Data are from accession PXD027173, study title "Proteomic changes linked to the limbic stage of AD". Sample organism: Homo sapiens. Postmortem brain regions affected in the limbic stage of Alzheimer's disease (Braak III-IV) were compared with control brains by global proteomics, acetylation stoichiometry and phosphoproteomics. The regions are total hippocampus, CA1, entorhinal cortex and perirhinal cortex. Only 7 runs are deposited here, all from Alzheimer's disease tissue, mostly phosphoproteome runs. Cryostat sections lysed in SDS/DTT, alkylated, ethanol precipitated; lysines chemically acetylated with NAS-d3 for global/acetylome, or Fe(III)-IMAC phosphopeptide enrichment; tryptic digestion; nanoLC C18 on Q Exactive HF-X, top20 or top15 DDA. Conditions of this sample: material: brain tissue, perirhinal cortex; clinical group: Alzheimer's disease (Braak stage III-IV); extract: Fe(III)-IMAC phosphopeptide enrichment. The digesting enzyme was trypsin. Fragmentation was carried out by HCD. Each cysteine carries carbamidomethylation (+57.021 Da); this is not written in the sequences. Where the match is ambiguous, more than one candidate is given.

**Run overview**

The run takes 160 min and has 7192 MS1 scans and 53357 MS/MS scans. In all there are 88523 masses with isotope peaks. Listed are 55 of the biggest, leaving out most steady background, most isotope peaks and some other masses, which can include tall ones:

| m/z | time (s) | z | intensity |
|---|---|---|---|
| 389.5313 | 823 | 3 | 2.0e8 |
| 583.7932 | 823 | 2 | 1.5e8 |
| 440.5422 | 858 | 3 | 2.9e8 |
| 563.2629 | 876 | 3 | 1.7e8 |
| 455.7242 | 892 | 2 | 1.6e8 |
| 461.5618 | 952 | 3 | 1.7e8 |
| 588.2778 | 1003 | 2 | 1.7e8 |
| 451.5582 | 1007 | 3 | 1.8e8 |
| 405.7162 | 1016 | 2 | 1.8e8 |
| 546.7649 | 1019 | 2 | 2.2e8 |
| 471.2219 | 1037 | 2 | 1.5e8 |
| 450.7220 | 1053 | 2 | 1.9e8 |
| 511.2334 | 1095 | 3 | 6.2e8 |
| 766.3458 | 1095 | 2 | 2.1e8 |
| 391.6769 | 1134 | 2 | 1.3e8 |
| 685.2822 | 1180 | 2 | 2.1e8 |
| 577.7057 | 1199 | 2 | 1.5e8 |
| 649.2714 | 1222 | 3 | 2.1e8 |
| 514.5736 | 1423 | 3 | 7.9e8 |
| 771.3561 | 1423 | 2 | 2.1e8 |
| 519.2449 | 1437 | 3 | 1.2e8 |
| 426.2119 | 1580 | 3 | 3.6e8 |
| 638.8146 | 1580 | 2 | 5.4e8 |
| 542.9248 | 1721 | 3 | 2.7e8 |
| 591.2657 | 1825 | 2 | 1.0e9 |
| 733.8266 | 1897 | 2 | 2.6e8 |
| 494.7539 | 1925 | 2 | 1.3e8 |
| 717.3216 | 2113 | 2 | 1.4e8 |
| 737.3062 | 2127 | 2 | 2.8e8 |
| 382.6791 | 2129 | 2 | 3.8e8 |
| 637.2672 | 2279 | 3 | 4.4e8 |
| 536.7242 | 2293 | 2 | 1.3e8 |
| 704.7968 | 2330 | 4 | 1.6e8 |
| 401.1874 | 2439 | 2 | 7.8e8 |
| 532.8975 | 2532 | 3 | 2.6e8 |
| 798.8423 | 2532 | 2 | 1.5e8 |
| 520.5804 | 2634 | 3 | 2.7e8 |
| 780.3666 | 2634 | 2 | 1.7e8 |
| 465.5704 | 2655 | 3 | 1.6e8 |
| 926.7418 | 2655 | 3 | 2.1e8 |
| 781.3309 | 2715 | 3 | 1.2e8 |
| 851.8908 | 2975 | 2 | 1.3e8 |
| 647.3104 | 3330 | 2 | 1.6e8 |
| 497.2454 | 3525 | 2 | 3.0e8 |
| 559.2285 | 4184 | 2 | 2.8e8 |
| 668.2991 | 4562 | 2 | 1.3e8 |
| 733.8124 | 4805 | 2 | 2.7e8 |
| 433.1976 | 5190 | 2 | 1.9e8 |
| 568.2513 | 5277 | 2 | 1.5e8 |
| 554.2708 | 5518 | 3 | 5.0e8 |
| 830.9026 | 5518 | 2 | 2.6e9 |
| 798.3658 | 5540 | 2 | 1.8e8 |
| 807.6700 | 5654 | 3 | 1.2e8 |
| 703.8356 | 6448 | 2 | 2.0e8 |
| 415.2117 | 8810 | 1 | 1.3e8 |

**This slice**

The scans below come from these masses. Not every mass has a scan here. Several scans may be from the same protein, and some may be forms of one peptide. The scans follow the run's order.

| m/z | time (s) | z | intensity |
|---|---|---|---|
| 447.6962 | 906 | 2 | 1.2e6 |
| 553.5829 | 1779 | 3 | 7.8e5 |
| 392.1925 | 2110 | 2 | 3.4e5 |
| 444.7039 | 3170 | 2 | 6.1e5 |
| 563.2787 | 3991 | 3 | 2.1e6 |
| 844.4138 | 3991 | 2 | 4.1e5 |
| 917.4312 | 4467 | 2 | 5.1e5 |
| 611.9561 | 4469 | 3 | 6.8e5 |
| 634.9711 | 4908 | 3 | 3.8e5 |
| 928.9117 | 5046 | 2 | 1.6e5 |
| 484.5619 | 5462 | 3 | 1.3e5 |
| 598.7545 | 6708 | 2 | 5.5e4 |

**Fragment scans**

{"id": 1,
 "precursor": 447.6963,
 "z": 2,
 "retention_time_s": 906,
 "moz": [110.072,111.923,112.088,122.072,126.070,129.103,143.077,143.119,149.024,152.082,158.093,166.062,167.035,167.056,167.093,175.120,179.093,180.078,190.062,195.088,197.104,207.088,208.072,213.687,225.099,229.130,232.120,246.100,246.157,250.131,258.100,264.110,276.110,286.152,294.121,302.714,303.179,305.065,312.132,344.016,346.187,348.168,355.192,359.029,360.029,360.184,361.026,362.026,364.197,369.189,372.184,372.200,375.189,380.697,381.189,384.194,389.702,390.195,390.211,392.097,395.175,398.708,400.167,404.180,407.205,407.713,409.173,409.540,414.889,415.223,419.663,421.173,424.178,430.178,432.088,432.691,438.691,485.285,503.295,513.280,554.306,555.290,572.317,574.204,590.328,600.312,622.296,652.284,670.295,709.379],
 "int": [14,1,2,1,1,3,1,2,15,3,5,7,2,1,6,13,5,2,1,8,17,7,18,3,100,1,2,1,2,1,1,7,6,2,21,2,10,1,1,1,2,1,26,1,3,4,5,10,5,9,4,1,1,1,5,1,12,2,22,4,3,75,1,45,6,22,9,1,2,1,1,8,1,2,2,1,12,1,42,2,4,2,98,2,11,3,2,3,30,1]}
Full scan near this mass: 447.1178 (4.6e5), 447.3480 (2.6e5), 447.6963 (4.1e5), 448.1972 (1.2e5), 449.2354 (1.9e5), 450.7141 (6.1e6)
Hits: {"SHS(+79.97)LSGAR": "almost certain"}
From: Transmembrane protein 184B (TMEM184B, Q9Y519)
Annotation: 175.120 [y1]; 246.157 [y2]; 303.179 [y3]; 390.211 [y4]; 503.295 [y5]; 670.295 [y6]; 404.180 [y7++]; 225.099 [b2]; 392.097 [b3]; 158.093 [y1-NH3]; 229.130 [y2-NH3]; 286.152 [y3-NH3]; 372.200 [y4-H2O]; 485.285 [y5-H2O]; 572.317 [y6-H3PO4]; 652.284 [y6-H2O]; 709.379 [y7-H3PO4]; 355.192 [y7-H3PO4++]; 395.175 [y7-H2O++]; 207.088 [b2-H2O]; 294.121 [b3-H3PO4]; 407.205 [b4-H3PO4]; 574.204 [b5-H2O]; 622.296 [b7-H3PO4]; 197.104 [a2]; 398.708 [precursor-H3PO4++]; 438.691 [precursor-H2O++]; 305.065 [int(HS(+79.97))]; 110.072 [immonium H]; 112.088 [immonium R-NH3]

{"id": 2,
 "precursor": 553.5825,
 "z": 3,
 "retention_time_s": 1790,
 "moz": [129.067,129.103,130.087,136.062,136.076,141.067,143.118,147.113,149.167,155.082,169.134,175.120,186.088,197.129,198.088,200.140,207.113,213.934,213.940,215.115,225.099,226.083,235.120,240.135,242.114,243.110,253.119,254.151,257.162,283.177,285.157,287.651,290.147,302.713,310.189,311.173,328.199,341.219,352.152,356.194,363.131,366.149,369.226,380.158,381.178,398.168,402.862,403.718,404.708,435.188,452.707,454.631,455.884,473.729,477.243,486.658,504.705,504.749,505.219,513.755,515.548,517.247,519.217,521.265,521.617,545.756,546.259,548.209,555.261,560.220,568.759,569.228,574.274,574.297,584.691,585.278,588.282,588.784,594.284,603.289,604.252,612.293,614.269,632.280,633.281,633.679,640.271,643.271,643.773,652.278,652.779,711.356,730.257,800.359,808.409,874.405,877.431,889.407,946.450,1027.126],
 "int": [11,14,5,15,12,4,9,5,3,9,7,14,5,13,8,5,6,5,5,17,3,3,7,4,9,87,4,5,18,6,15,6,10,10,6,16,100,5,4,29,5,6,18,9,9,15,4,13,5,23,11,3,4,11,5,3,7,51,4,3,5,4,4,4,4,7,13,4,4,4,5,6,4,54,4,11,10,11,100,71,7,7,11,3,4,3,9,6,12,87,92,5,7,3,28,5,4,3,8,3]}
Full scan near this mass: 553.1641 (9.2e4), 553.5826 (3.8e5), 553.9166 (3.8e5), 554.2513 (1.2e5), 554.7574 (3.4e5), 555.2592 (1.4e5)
Hits: {"AGGGIPGSSS(+79.97)PHPGTGSR": "more likely than not", "AGGGIPGS(+79.97)SSPHPGTGSR": "less likely", "AGGGIPGSS(+79.97)SPHPGTGSR": "less likely"}
Same sequence; the site is what is uncertain.
From: Arf-GAP with GTPase, ANK repeat and PH domain-containing protein 2 (AGAP2, Q99490)
Annotation for the first candidate: 175.120 [y1]; 477.243 [y5]; 574.297 [y6]; 287.651 [y6++]; 711.356 [y7]; 808.409 [y8]; 404.708 [y8++]; 652.278 [y13++]; 129.067 [b2]; 186.088 [b3]; 243.110 [b4]; 356.194 [b5]; 877.431 [y9-H3PO4]; 603.289 [y13-H3PO4++]; 643.271 [y13-H2O++]; 225.099 [b4-H2O]; 215.115 [a4]; 328.199 [a5]; 242.114 [int(PGS)]; 285.157 [int(GGGI)]; 652.779 [y13++ isotope]

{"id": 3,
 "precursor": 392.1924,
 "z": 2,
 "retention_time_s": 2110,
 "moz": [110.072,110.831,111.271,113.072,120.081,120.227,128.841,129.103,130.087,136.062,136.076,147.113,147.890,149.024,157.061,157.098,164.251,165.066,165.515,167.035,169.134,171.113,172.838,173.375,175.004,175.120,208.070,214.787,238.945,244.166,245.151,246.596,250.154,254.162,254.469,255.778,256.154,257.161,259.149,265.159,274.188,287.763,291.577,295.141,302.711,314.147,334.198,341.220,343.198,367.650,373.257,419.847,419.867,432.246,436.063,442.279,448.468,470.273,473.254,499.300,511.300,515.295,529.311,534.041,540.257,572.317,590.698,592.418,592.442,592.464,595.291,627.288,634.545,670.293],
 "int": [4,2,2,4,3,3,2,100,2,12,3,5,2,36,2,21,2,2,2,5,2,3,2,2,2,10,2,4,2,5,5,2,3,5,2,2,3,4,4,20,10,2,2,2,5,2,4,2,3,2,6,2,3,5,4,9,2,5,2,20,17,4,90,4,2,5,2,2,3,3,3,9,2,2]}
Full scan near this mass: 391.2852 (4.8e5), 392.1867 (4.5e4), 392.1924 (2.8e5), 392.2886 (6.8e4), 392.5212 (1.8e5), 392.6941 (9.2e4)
Hits: {"GVSS(+79.97)VVR": "highly likely"}
From: Phosphorylase b kinase gamma catalytic chain, skeletal muscle/heart isoform (PHKG1, Q16816) (or a close relative)
Annotation: 175.120 [y1]; 274.188 [y2]; 373.257 [y3]; 540.257 [y4]; 627.288 [y5]; 314.147 [y5++]; 157.098 [b2]; 257.161 [y2-NH3]; 442.279 [y4-H3PO4]; 529.311 [y5-H3PO4]; 265.159 [y5-H3PO4++]; 129.103 [a2]

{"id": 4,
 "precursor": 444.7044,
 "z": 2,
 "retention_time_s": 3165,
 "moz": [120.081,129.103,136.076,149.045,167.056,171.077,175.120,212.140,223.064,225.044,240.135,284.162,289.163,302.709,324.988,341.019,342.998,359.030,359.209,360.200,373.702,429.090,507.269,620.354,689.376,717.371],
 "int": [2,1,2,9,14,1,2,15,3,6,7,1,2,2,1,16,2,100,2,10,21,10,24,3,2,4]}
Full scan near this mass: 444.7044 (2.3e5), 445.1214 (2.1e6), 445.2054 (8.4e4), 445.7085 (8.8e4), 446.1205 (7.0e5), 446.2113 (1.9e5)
Hits: {"TS(+79.97)LFANR": "more likely than not", "T(+79.97)SLFANR": "less likely"}
Same sequence; the site is what is uncertain.
From: Arf-GAP with GTPase, ANK repeat and PH domain-containing protein 2 (AGAP2, Q99490)
Annotation for the first candidate: 175.120 [y1]; 289.163 [y2]; 360.200 [y3]; 507.269 [y4]; 620.354 [y5]; 689.376 [y6-H3PO4]; 171.077 [b2-H3PO4]; 284.162 [b3-H3PO4]; 120.081 [immonium F]

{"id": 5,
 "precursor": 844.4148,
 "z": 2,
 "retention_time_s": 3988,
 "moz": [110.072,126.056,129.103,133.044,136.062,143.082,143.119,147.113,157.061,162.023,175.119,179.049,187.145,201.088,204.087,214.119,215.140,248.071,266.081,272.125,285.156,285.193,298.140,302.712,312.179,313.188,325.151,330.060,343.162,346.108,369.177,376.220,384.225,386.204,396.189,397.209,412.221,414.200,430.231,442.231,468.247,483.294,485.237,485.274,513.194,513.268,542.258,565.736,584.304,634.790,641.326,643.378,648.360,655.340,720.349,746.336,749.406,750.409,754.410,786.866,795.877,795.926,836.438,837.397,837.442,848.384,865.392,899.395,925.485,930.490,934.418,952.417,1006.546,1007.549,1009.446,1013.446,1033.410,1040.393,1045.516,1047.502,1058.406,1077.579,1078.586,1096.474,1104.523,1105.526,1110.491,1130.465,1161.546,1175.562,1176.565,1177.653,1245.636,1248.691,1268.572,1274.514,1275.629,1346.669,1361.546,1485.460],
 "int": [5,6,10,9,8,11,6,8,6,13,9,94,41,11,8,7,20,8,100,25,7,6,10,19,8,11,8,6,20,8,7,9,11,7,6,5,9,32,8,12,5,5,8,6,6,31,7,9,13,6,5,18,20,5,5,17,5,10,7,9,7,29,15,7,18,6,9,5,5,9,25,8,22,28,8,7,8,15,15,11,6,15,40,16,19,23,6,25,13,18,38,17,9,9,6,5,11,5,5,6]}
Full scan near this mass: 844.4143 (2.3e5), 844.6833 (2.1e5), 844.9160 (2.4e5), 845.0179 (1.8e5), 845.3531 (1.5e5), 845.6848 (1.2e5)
Hits: {"AEAAAVAGLSTPGS(+79.97)LHR": "almost certain"}
From: Arf-GAP with GTPase, ANK repeat and PH domain-containing protein 2 (AGAP2, Q99490)
Annotation: 175.119 [y1]; 312.179 [y2]; 746.336 [y6]; 934.418 [y8]; 1047.502 [y9]; 1104.523 [y10]; 1175.562 [y11]; 201.088 [b2]; 272.125 [b3]; 343.162 [b4]; 414.200 [b5]; 513.268 [b6]; 584.304 [b7]; 641.326 [b8]; 754.410 [b9]; 648.360 [y6-H3PO4]; 749.406 [y7-H3PO4]; 836.438 [y8-H3PO4]; 1006.546 [y10-H3PO4]; 1077.579 [y11-H3PO4]; 325.151 [b4-H2O]; 396.189 [b5-H2O]; 386.204 [a5]; 485.274 [a6]; 214.119 [int(AAA)]; 313.188 [int(AAAV)]; 110.072 [immonium H]; 1007.549 [y10-H3PO4 isotope]; 1105.526 [y10 isotope]

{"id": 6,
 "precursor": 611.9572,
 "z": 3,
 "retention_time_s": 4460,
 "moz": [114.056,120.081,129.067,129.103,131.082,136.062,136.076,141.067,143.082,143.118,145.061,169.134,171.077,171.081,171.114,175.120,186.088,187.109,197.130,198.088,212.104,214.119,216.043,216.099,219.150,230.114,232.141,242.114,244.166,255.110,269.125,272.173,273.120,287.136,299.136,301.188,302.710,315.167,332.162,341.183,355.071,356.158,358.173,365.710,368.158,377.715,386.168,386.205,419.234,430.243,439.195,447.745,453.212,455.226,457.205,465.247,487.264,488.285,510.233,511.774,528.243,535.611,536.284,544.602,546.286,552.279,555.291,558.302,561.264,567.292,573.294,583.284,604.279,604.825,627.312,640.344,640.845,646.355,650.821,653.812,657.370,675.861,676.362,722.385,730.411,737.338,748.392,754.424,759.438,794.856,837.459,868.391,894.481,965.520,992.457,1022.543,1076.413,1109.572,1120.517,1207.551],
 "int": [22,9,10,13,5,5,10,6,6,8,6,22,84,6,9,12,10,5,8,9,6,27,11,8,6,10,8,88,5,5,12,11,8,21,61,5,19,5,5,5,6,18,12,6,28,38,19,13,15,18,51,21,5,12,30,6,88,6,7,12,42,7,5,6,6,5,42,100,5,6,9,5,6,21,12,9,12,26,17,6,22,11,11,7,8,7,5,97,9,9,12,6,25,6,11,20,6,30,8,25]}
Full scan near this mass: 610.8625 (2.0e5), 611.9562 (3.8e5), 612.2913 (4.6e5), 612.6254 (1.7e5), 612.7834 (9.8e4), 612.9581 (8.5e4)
Hits: {"(+42.01)-AGAGSAAVSGAGT(+79.97)PVAGPTGR": "almost certain"}
From: SNARE-associated protein Snapin (SNAPIN, O95295)
Annotation: 175.120 [y1]; 232.141 [y2]; 430.243 [y4]; 487.264 [y5]; 558.302 [y6]; 657.370 [y7]; 754.424 [y8]; 377.715 [y8++]; 992.457 [y10]; 1120.517 [y12]; 1207.551 [y13]; 604.279 [y13++]; 653.812 [y14++]; 114.056 [b1]; 171.077 [b2]; 242.114 [b3]; 299.136 [b4]; 386.168 [b5]; 457.205 [b6]; 528.243 [b7]; 627.312 [b8]; 640.344 [y7-NH3]; 837.459 [y9-H3PO4]; 419.234 [y9-H3PO4++]; 894.481 [y10-H3PO4]; 447.745 [y10-H3PO4++]; 965.520 [y11-H3PO4]; 1022.543 [y12-H3PO4]; 511.774 [y12-H3PO4++]; 1109.572 [y13-H3PO4]; 555.291 [y13-H3PO4++]; 604.825 [y14-H3PO4++]; 675.861 [y16-H3PO4++]; 368.158 [b5-H2O]; 439.195 [b6-H2O]; 510.233 [b7-H2O]; 143.082 [a2]; 214.119 [a3]; 358.173 [a5]; 129.067 [int(GA)]; 143.118 [int(AV-CO)]; 145.061 [int(GS)]; 169.134 [int(PV-CO)]; 171.114 [int(AV)]; 186.088 [int(GAG)]; 187.109 [int(VS)]; 197.130 [int(PV)]; 198.088 [int(AGS-H2O)]; 212.104 [int(SAA-H2O)]; 216.099 [int(AGS)]; 230.114 [int(SAA)]; 273.120 [int(GAGS)]; 287.136 [int(AGSA)]; 315.167 [int(AVSG)]; 676.362 [y16-H3PO4++ isotope]

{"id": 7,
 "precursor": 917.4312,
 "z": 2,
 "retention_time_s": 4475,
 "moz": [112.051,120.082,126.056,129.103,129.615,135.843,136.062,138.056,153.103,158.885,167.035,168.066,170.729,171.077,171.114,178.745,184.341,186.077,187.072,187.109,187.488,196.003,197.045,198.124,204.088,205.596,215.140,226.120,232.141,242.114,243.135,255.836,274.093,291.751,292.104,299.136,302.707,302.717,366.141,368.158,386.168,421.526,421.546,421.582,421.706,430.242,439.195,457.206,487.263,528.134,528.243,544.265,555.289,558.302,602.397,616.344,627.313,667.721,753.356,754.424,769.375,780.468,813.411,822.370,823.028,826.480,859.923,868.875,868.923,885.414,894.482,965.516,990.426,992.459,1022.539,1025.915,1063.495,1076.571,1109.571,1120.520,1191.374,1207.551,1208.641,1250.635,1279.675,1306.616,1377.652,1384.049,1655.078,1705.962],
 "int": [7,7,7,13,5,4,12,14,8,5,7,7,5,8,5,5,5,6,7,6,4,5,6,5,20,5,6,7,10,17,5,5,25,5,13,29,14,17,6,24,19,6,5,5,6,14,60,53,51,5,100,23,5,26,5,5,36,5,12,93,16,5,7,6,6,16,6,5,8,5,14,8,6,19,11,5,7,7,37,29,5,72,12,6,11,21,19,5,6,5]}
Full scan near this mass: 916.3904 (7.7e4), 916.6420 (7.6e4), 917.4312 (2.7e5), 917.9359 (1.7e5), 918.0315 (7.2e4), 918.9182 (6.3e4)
Same neutral mass as scan 6, at another charge and at about the same time. The peaks in common include that scan's y2, y4, y5, y6, y8, y10, y12 and y13.
Hits: {"(+42.01)-AGAGSAAVSGAGT(+79.97)PVAGPTGR": "almost certain"}
From: SNARE-associated protein Snapin (SNAPIN, O95295)
Annotation: 232.141 [y2]; 430.242 [y4]; 487.263 [y5]; 558.302 [y6]; 754.424 [y8]; 992.459 [y10]; 1063.495 [y11]; 1120.520 [y12]; 1207.551 [y13]; 1306.616 [y14]; 1377.652 [y15]; 171.077 [b2]; 242.114 [b3]; 299.136 [b4]; 386.168 [b5]; 457.206 [b6]; 528.243 [b7]; 627.313 [b8]; 894.482 [y10-H3PO4]; 965.516 [y11-H3PO4]; 1022.539 [y12-H3PO4]; 1109.571 [y13-H3PO4]; 555.289 [y13-H3PO4++]; 1208.641 [y14-H3PO4]; 1279.675 [y15-H3PO4]; 368.158 [b5-H2O]; 439.195 [b6-H2O]; 753.356 [b10-H2O]; 171.114 [int(AV)]; 187.109 [int(VS)]; 226.120 [int(AGP)]

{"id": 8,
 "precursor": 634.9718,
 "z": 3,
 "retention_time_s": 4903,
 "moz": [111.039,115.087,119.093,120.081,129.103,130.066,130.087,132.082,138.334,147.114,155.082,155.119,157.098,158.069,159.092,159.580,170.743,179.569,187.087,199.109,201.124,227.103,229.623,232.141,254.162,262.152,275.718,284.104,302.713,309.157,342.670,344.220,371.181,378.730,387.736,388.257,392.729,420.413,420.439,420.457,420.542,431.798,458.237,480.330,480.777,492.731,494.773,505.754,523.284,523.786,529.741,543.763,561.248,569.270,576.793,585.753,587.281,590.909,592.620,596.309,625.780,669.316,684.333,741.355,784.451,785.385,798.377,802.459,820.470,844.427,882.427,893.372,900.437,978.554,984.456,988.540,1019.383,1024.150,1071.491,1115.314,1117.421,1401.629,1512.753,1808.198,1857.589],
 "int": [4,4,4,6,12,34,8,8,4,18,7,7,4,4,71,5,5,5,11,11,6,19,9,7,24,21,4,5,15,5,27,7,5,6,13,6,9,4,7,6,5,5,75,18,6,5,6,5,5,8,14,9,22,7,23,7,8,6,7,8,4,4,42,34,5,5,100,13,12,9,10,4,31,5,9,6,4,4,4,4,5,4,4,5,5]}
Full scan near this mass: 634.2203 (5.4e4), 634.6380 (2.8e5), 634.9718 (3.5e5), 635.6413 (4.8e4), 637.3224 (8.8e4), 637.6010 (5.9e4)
Hits: {"RPLLSS(+79.97)PSWGGPEPEGR via the M+1 peak": "more likely than not", "RPLLS(+79.97)SPSWGGPEPEGR via the M+1 peak": "less likely"}
Same sequence; the site is what is uncertain.
From: Arf-GAP with GTPase, ANK repeat and PH domain-containing protein 2 (AGAP2, Q99490)
Annotation for the first candidate: 232.141 [y2]; 458.237 [y4]; 229.623 [y4++]; 587.281 [y5]; 684.333 [y6]; 342.670 [y6++]; 741.355 [y7]; 371.181 [y7++]; 798.377 [y8]; 984.456 [y9]; 492.731 [y9++]; 1071.491 [y10]; 254.162 [b2]; 480.330 [b4]; 569.270 [y5-H2O]; 820.470 [b8-H3PO4]; 900.437 [b8-H2O]; 543.763 [b9-H2O++]; 155.082 [int(GP)]; 199.109 [int(PE-CO)]; 201.124 [int(LS)]; 227.103 [int(PE)]; 159.092 [immonium W]

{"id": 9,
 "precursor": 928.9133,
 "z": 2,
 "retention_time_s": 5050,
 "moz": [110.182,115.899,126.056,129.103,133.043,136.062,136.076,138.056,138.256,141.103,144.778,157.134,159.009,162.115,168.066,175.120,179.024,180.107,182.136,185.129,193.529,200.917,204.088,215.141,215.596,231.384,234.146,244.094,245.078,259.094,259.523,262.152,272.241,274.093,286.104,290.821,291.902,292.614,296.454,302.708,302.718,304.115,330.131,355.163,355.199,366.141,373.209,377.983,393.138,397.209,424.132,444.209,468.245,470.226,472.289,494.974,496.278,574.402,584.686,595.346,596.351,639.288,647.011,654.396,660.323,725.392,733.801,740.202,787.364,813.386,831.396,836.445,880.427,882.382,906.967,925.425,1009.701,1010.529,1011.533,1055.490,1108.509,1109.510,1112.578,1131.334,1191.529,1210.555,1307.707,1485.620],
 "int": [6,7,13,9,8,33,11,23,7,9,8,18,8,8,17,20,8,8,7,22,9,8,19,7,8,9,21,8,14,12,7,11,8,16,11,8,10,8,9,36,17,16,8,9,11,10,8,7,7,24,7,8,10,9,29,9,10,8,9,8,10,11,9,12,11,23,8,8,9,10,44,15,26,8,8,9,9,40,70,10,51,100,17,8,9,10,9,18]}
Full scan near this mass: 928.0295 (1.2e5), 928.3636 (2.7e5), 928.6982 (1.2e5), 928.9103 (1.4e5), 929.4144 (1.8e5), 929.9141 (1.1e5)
Hits: {"ALSTDCTPSGDLS(+79.97)PLSR": "almost certain"}
From: Arf-GAP with GTPase, ANK repeat and PH domain-containing protein 2 (AGAP2, Q99490)
Annotation: 175.120 [y1]; 262.152 [y2]; 472.289 [y4]; 639.288 [y5]; 1108.509 [y10]; 185.129 [b2]; 373.209 [b4]; 654.396 [y6-H3PO4]; 1010.529 [y10-H3PO4]; 733.801 [y13-H2O++]; 355.199 [b4-H2O]; 470.226 [b5-H2O]; 157.134 [a2]; 286.104 [int(STD-H2O)]; 304.115 [int(STD)]; 133.043 [immonium C(cam)]

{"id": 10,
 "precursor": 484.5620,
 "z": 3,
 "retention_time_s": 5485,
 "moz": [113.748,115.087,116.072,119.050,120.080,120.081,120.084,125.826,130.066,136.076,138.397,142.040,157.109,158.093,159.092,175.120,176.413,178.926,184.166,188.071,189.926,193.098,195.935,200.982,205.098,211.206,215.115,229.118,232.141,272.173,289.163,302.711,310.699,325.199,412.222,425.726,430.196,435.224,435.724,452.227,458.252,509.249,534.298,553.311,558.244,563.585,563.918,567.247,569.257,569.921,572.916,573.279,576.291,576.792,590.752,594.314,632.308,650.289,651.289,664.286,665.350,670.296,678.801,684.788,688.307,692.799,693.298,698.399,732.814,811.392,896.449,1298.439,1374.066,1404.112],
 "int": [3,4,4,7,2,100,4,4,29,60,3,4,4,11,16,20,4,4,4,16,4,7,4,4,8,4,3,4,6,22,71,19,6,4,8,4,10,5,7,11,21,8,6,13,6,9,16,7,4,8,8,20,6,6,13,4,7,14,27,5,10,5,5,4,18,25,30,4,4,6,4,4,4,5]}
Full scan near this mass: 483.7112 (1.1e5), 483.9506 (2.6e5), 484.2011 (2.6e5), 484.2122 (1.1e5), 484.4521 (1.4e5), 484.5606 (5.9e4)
Hits: {"VRS(+79.97)LDLDDWPR": "almost certain"}
From: Arf-GAP with GTPase, ANK repeat and PH domain-containing protein 2 (AGAP2, Q99490)
Annotation: 175.120 [y1]; 272.173 [y2]; 458.252 [y3]; 573.279 [y4]; 688.307 [y5]; 651.289 [b5]; 590.752 [b9++]; 157.109 [y1-H2O]; 158.093 [y1-NH3]; 670.296 [y5-H2O]; 120.080 [b2-NH3++]; 325.199 [b3-H3PO4]; 553.311 [b5-H3PO4]; 896.449 [b8-H3PO4]; 159.092 [immonium W]

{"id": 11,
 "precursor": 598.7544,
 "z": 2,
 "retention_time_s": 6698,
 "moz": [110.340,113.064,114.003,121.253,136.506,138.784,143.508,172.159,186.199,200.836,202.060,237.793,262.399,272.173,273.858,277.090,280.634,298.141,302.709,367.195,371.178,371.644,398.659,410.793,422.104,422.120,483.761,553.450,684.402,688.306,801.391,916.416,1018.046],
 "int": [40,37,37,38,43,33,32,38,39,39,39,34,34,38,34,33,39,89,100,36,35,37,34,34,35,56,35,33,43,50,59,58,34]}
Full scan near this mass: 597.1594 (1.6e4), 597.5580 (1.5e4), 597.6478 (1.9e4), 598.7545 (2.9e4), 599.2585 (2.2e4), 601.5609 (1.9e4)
Hits: {"S(+79.97)LDLDDWPR": "almost certain"}
From: Arf-GAP with GTPase, ANK repeat and PH domain-containing protein 2 (AGAP2, Q99490)
Annotation: 272.173 [y2]; 688.306 [y5]; 801.391 [y6]; 916.416 [y7]; 298.141 [b3-H3PO4]

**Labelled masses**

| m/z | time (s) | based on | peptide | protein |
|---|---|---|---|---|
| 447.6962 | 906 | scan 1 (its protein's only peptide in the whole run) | SHS(+79.97)LSGAR | TMEM184B (rests on one peptide) |
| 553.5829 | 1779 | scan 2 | AGGGIPGSSS(+79.97)PHPGTGSR (site uncertain) | AGAP2 |
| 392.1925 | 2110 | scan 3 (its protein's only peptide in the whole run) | GVSS(+79.97)VVR | PHKG1 (or a close relative) (rests on one peptide) |
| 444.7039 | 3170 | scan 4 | TS(+79.97)LFANR (site uncertain) | AGAP2 |
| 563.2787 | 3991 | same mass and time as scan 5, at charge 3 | AEAAAVAGLSTPGS(+79.97)LHR | AGAP2 |
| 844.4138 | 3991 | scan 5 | AEAAAVAGLSTPGS(+79.97)LHR | AGAP2 |
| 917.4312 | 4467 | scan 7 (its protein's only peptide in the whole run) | (+42.01)-AGAGSAAVSGAGT(+79.97)PVAGPTGR | SNAPIN (rests on one peptide) |
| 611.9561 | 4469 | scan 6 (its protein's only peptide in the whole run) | (+42.01)-AGAGSAAVSGAGT(+79.97)PVAGPTGR | SNAPIN (rests on one peptide) |
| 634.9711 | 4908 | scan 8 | RPLLSS(+79.97)PSWGGPEPEGR via the M+1 peak (site uncertain) | AGAP2 |
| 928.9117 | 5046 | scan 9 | ALSTDCTPSGDLS(+79.97)PLSR | AGAP2 |
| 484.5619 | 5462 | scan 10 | VRS(+79.97)LDLDDWPR | AGAP2 |
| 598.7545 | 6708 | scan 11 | S(+79.97)LDLDDWPR | AGAP2 |

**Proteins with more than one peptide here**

- Scans 2, 4, 5, 8, 9, 10 and 11: 7 peptides of Arf-GAP with GTPase, ANK repeat and PH domain-containing protein 2 (AGAP2, Q99490). These scans cover residues 142-176, 625-641, 647-653, 806-822 and 983-993 of its 1192 residues.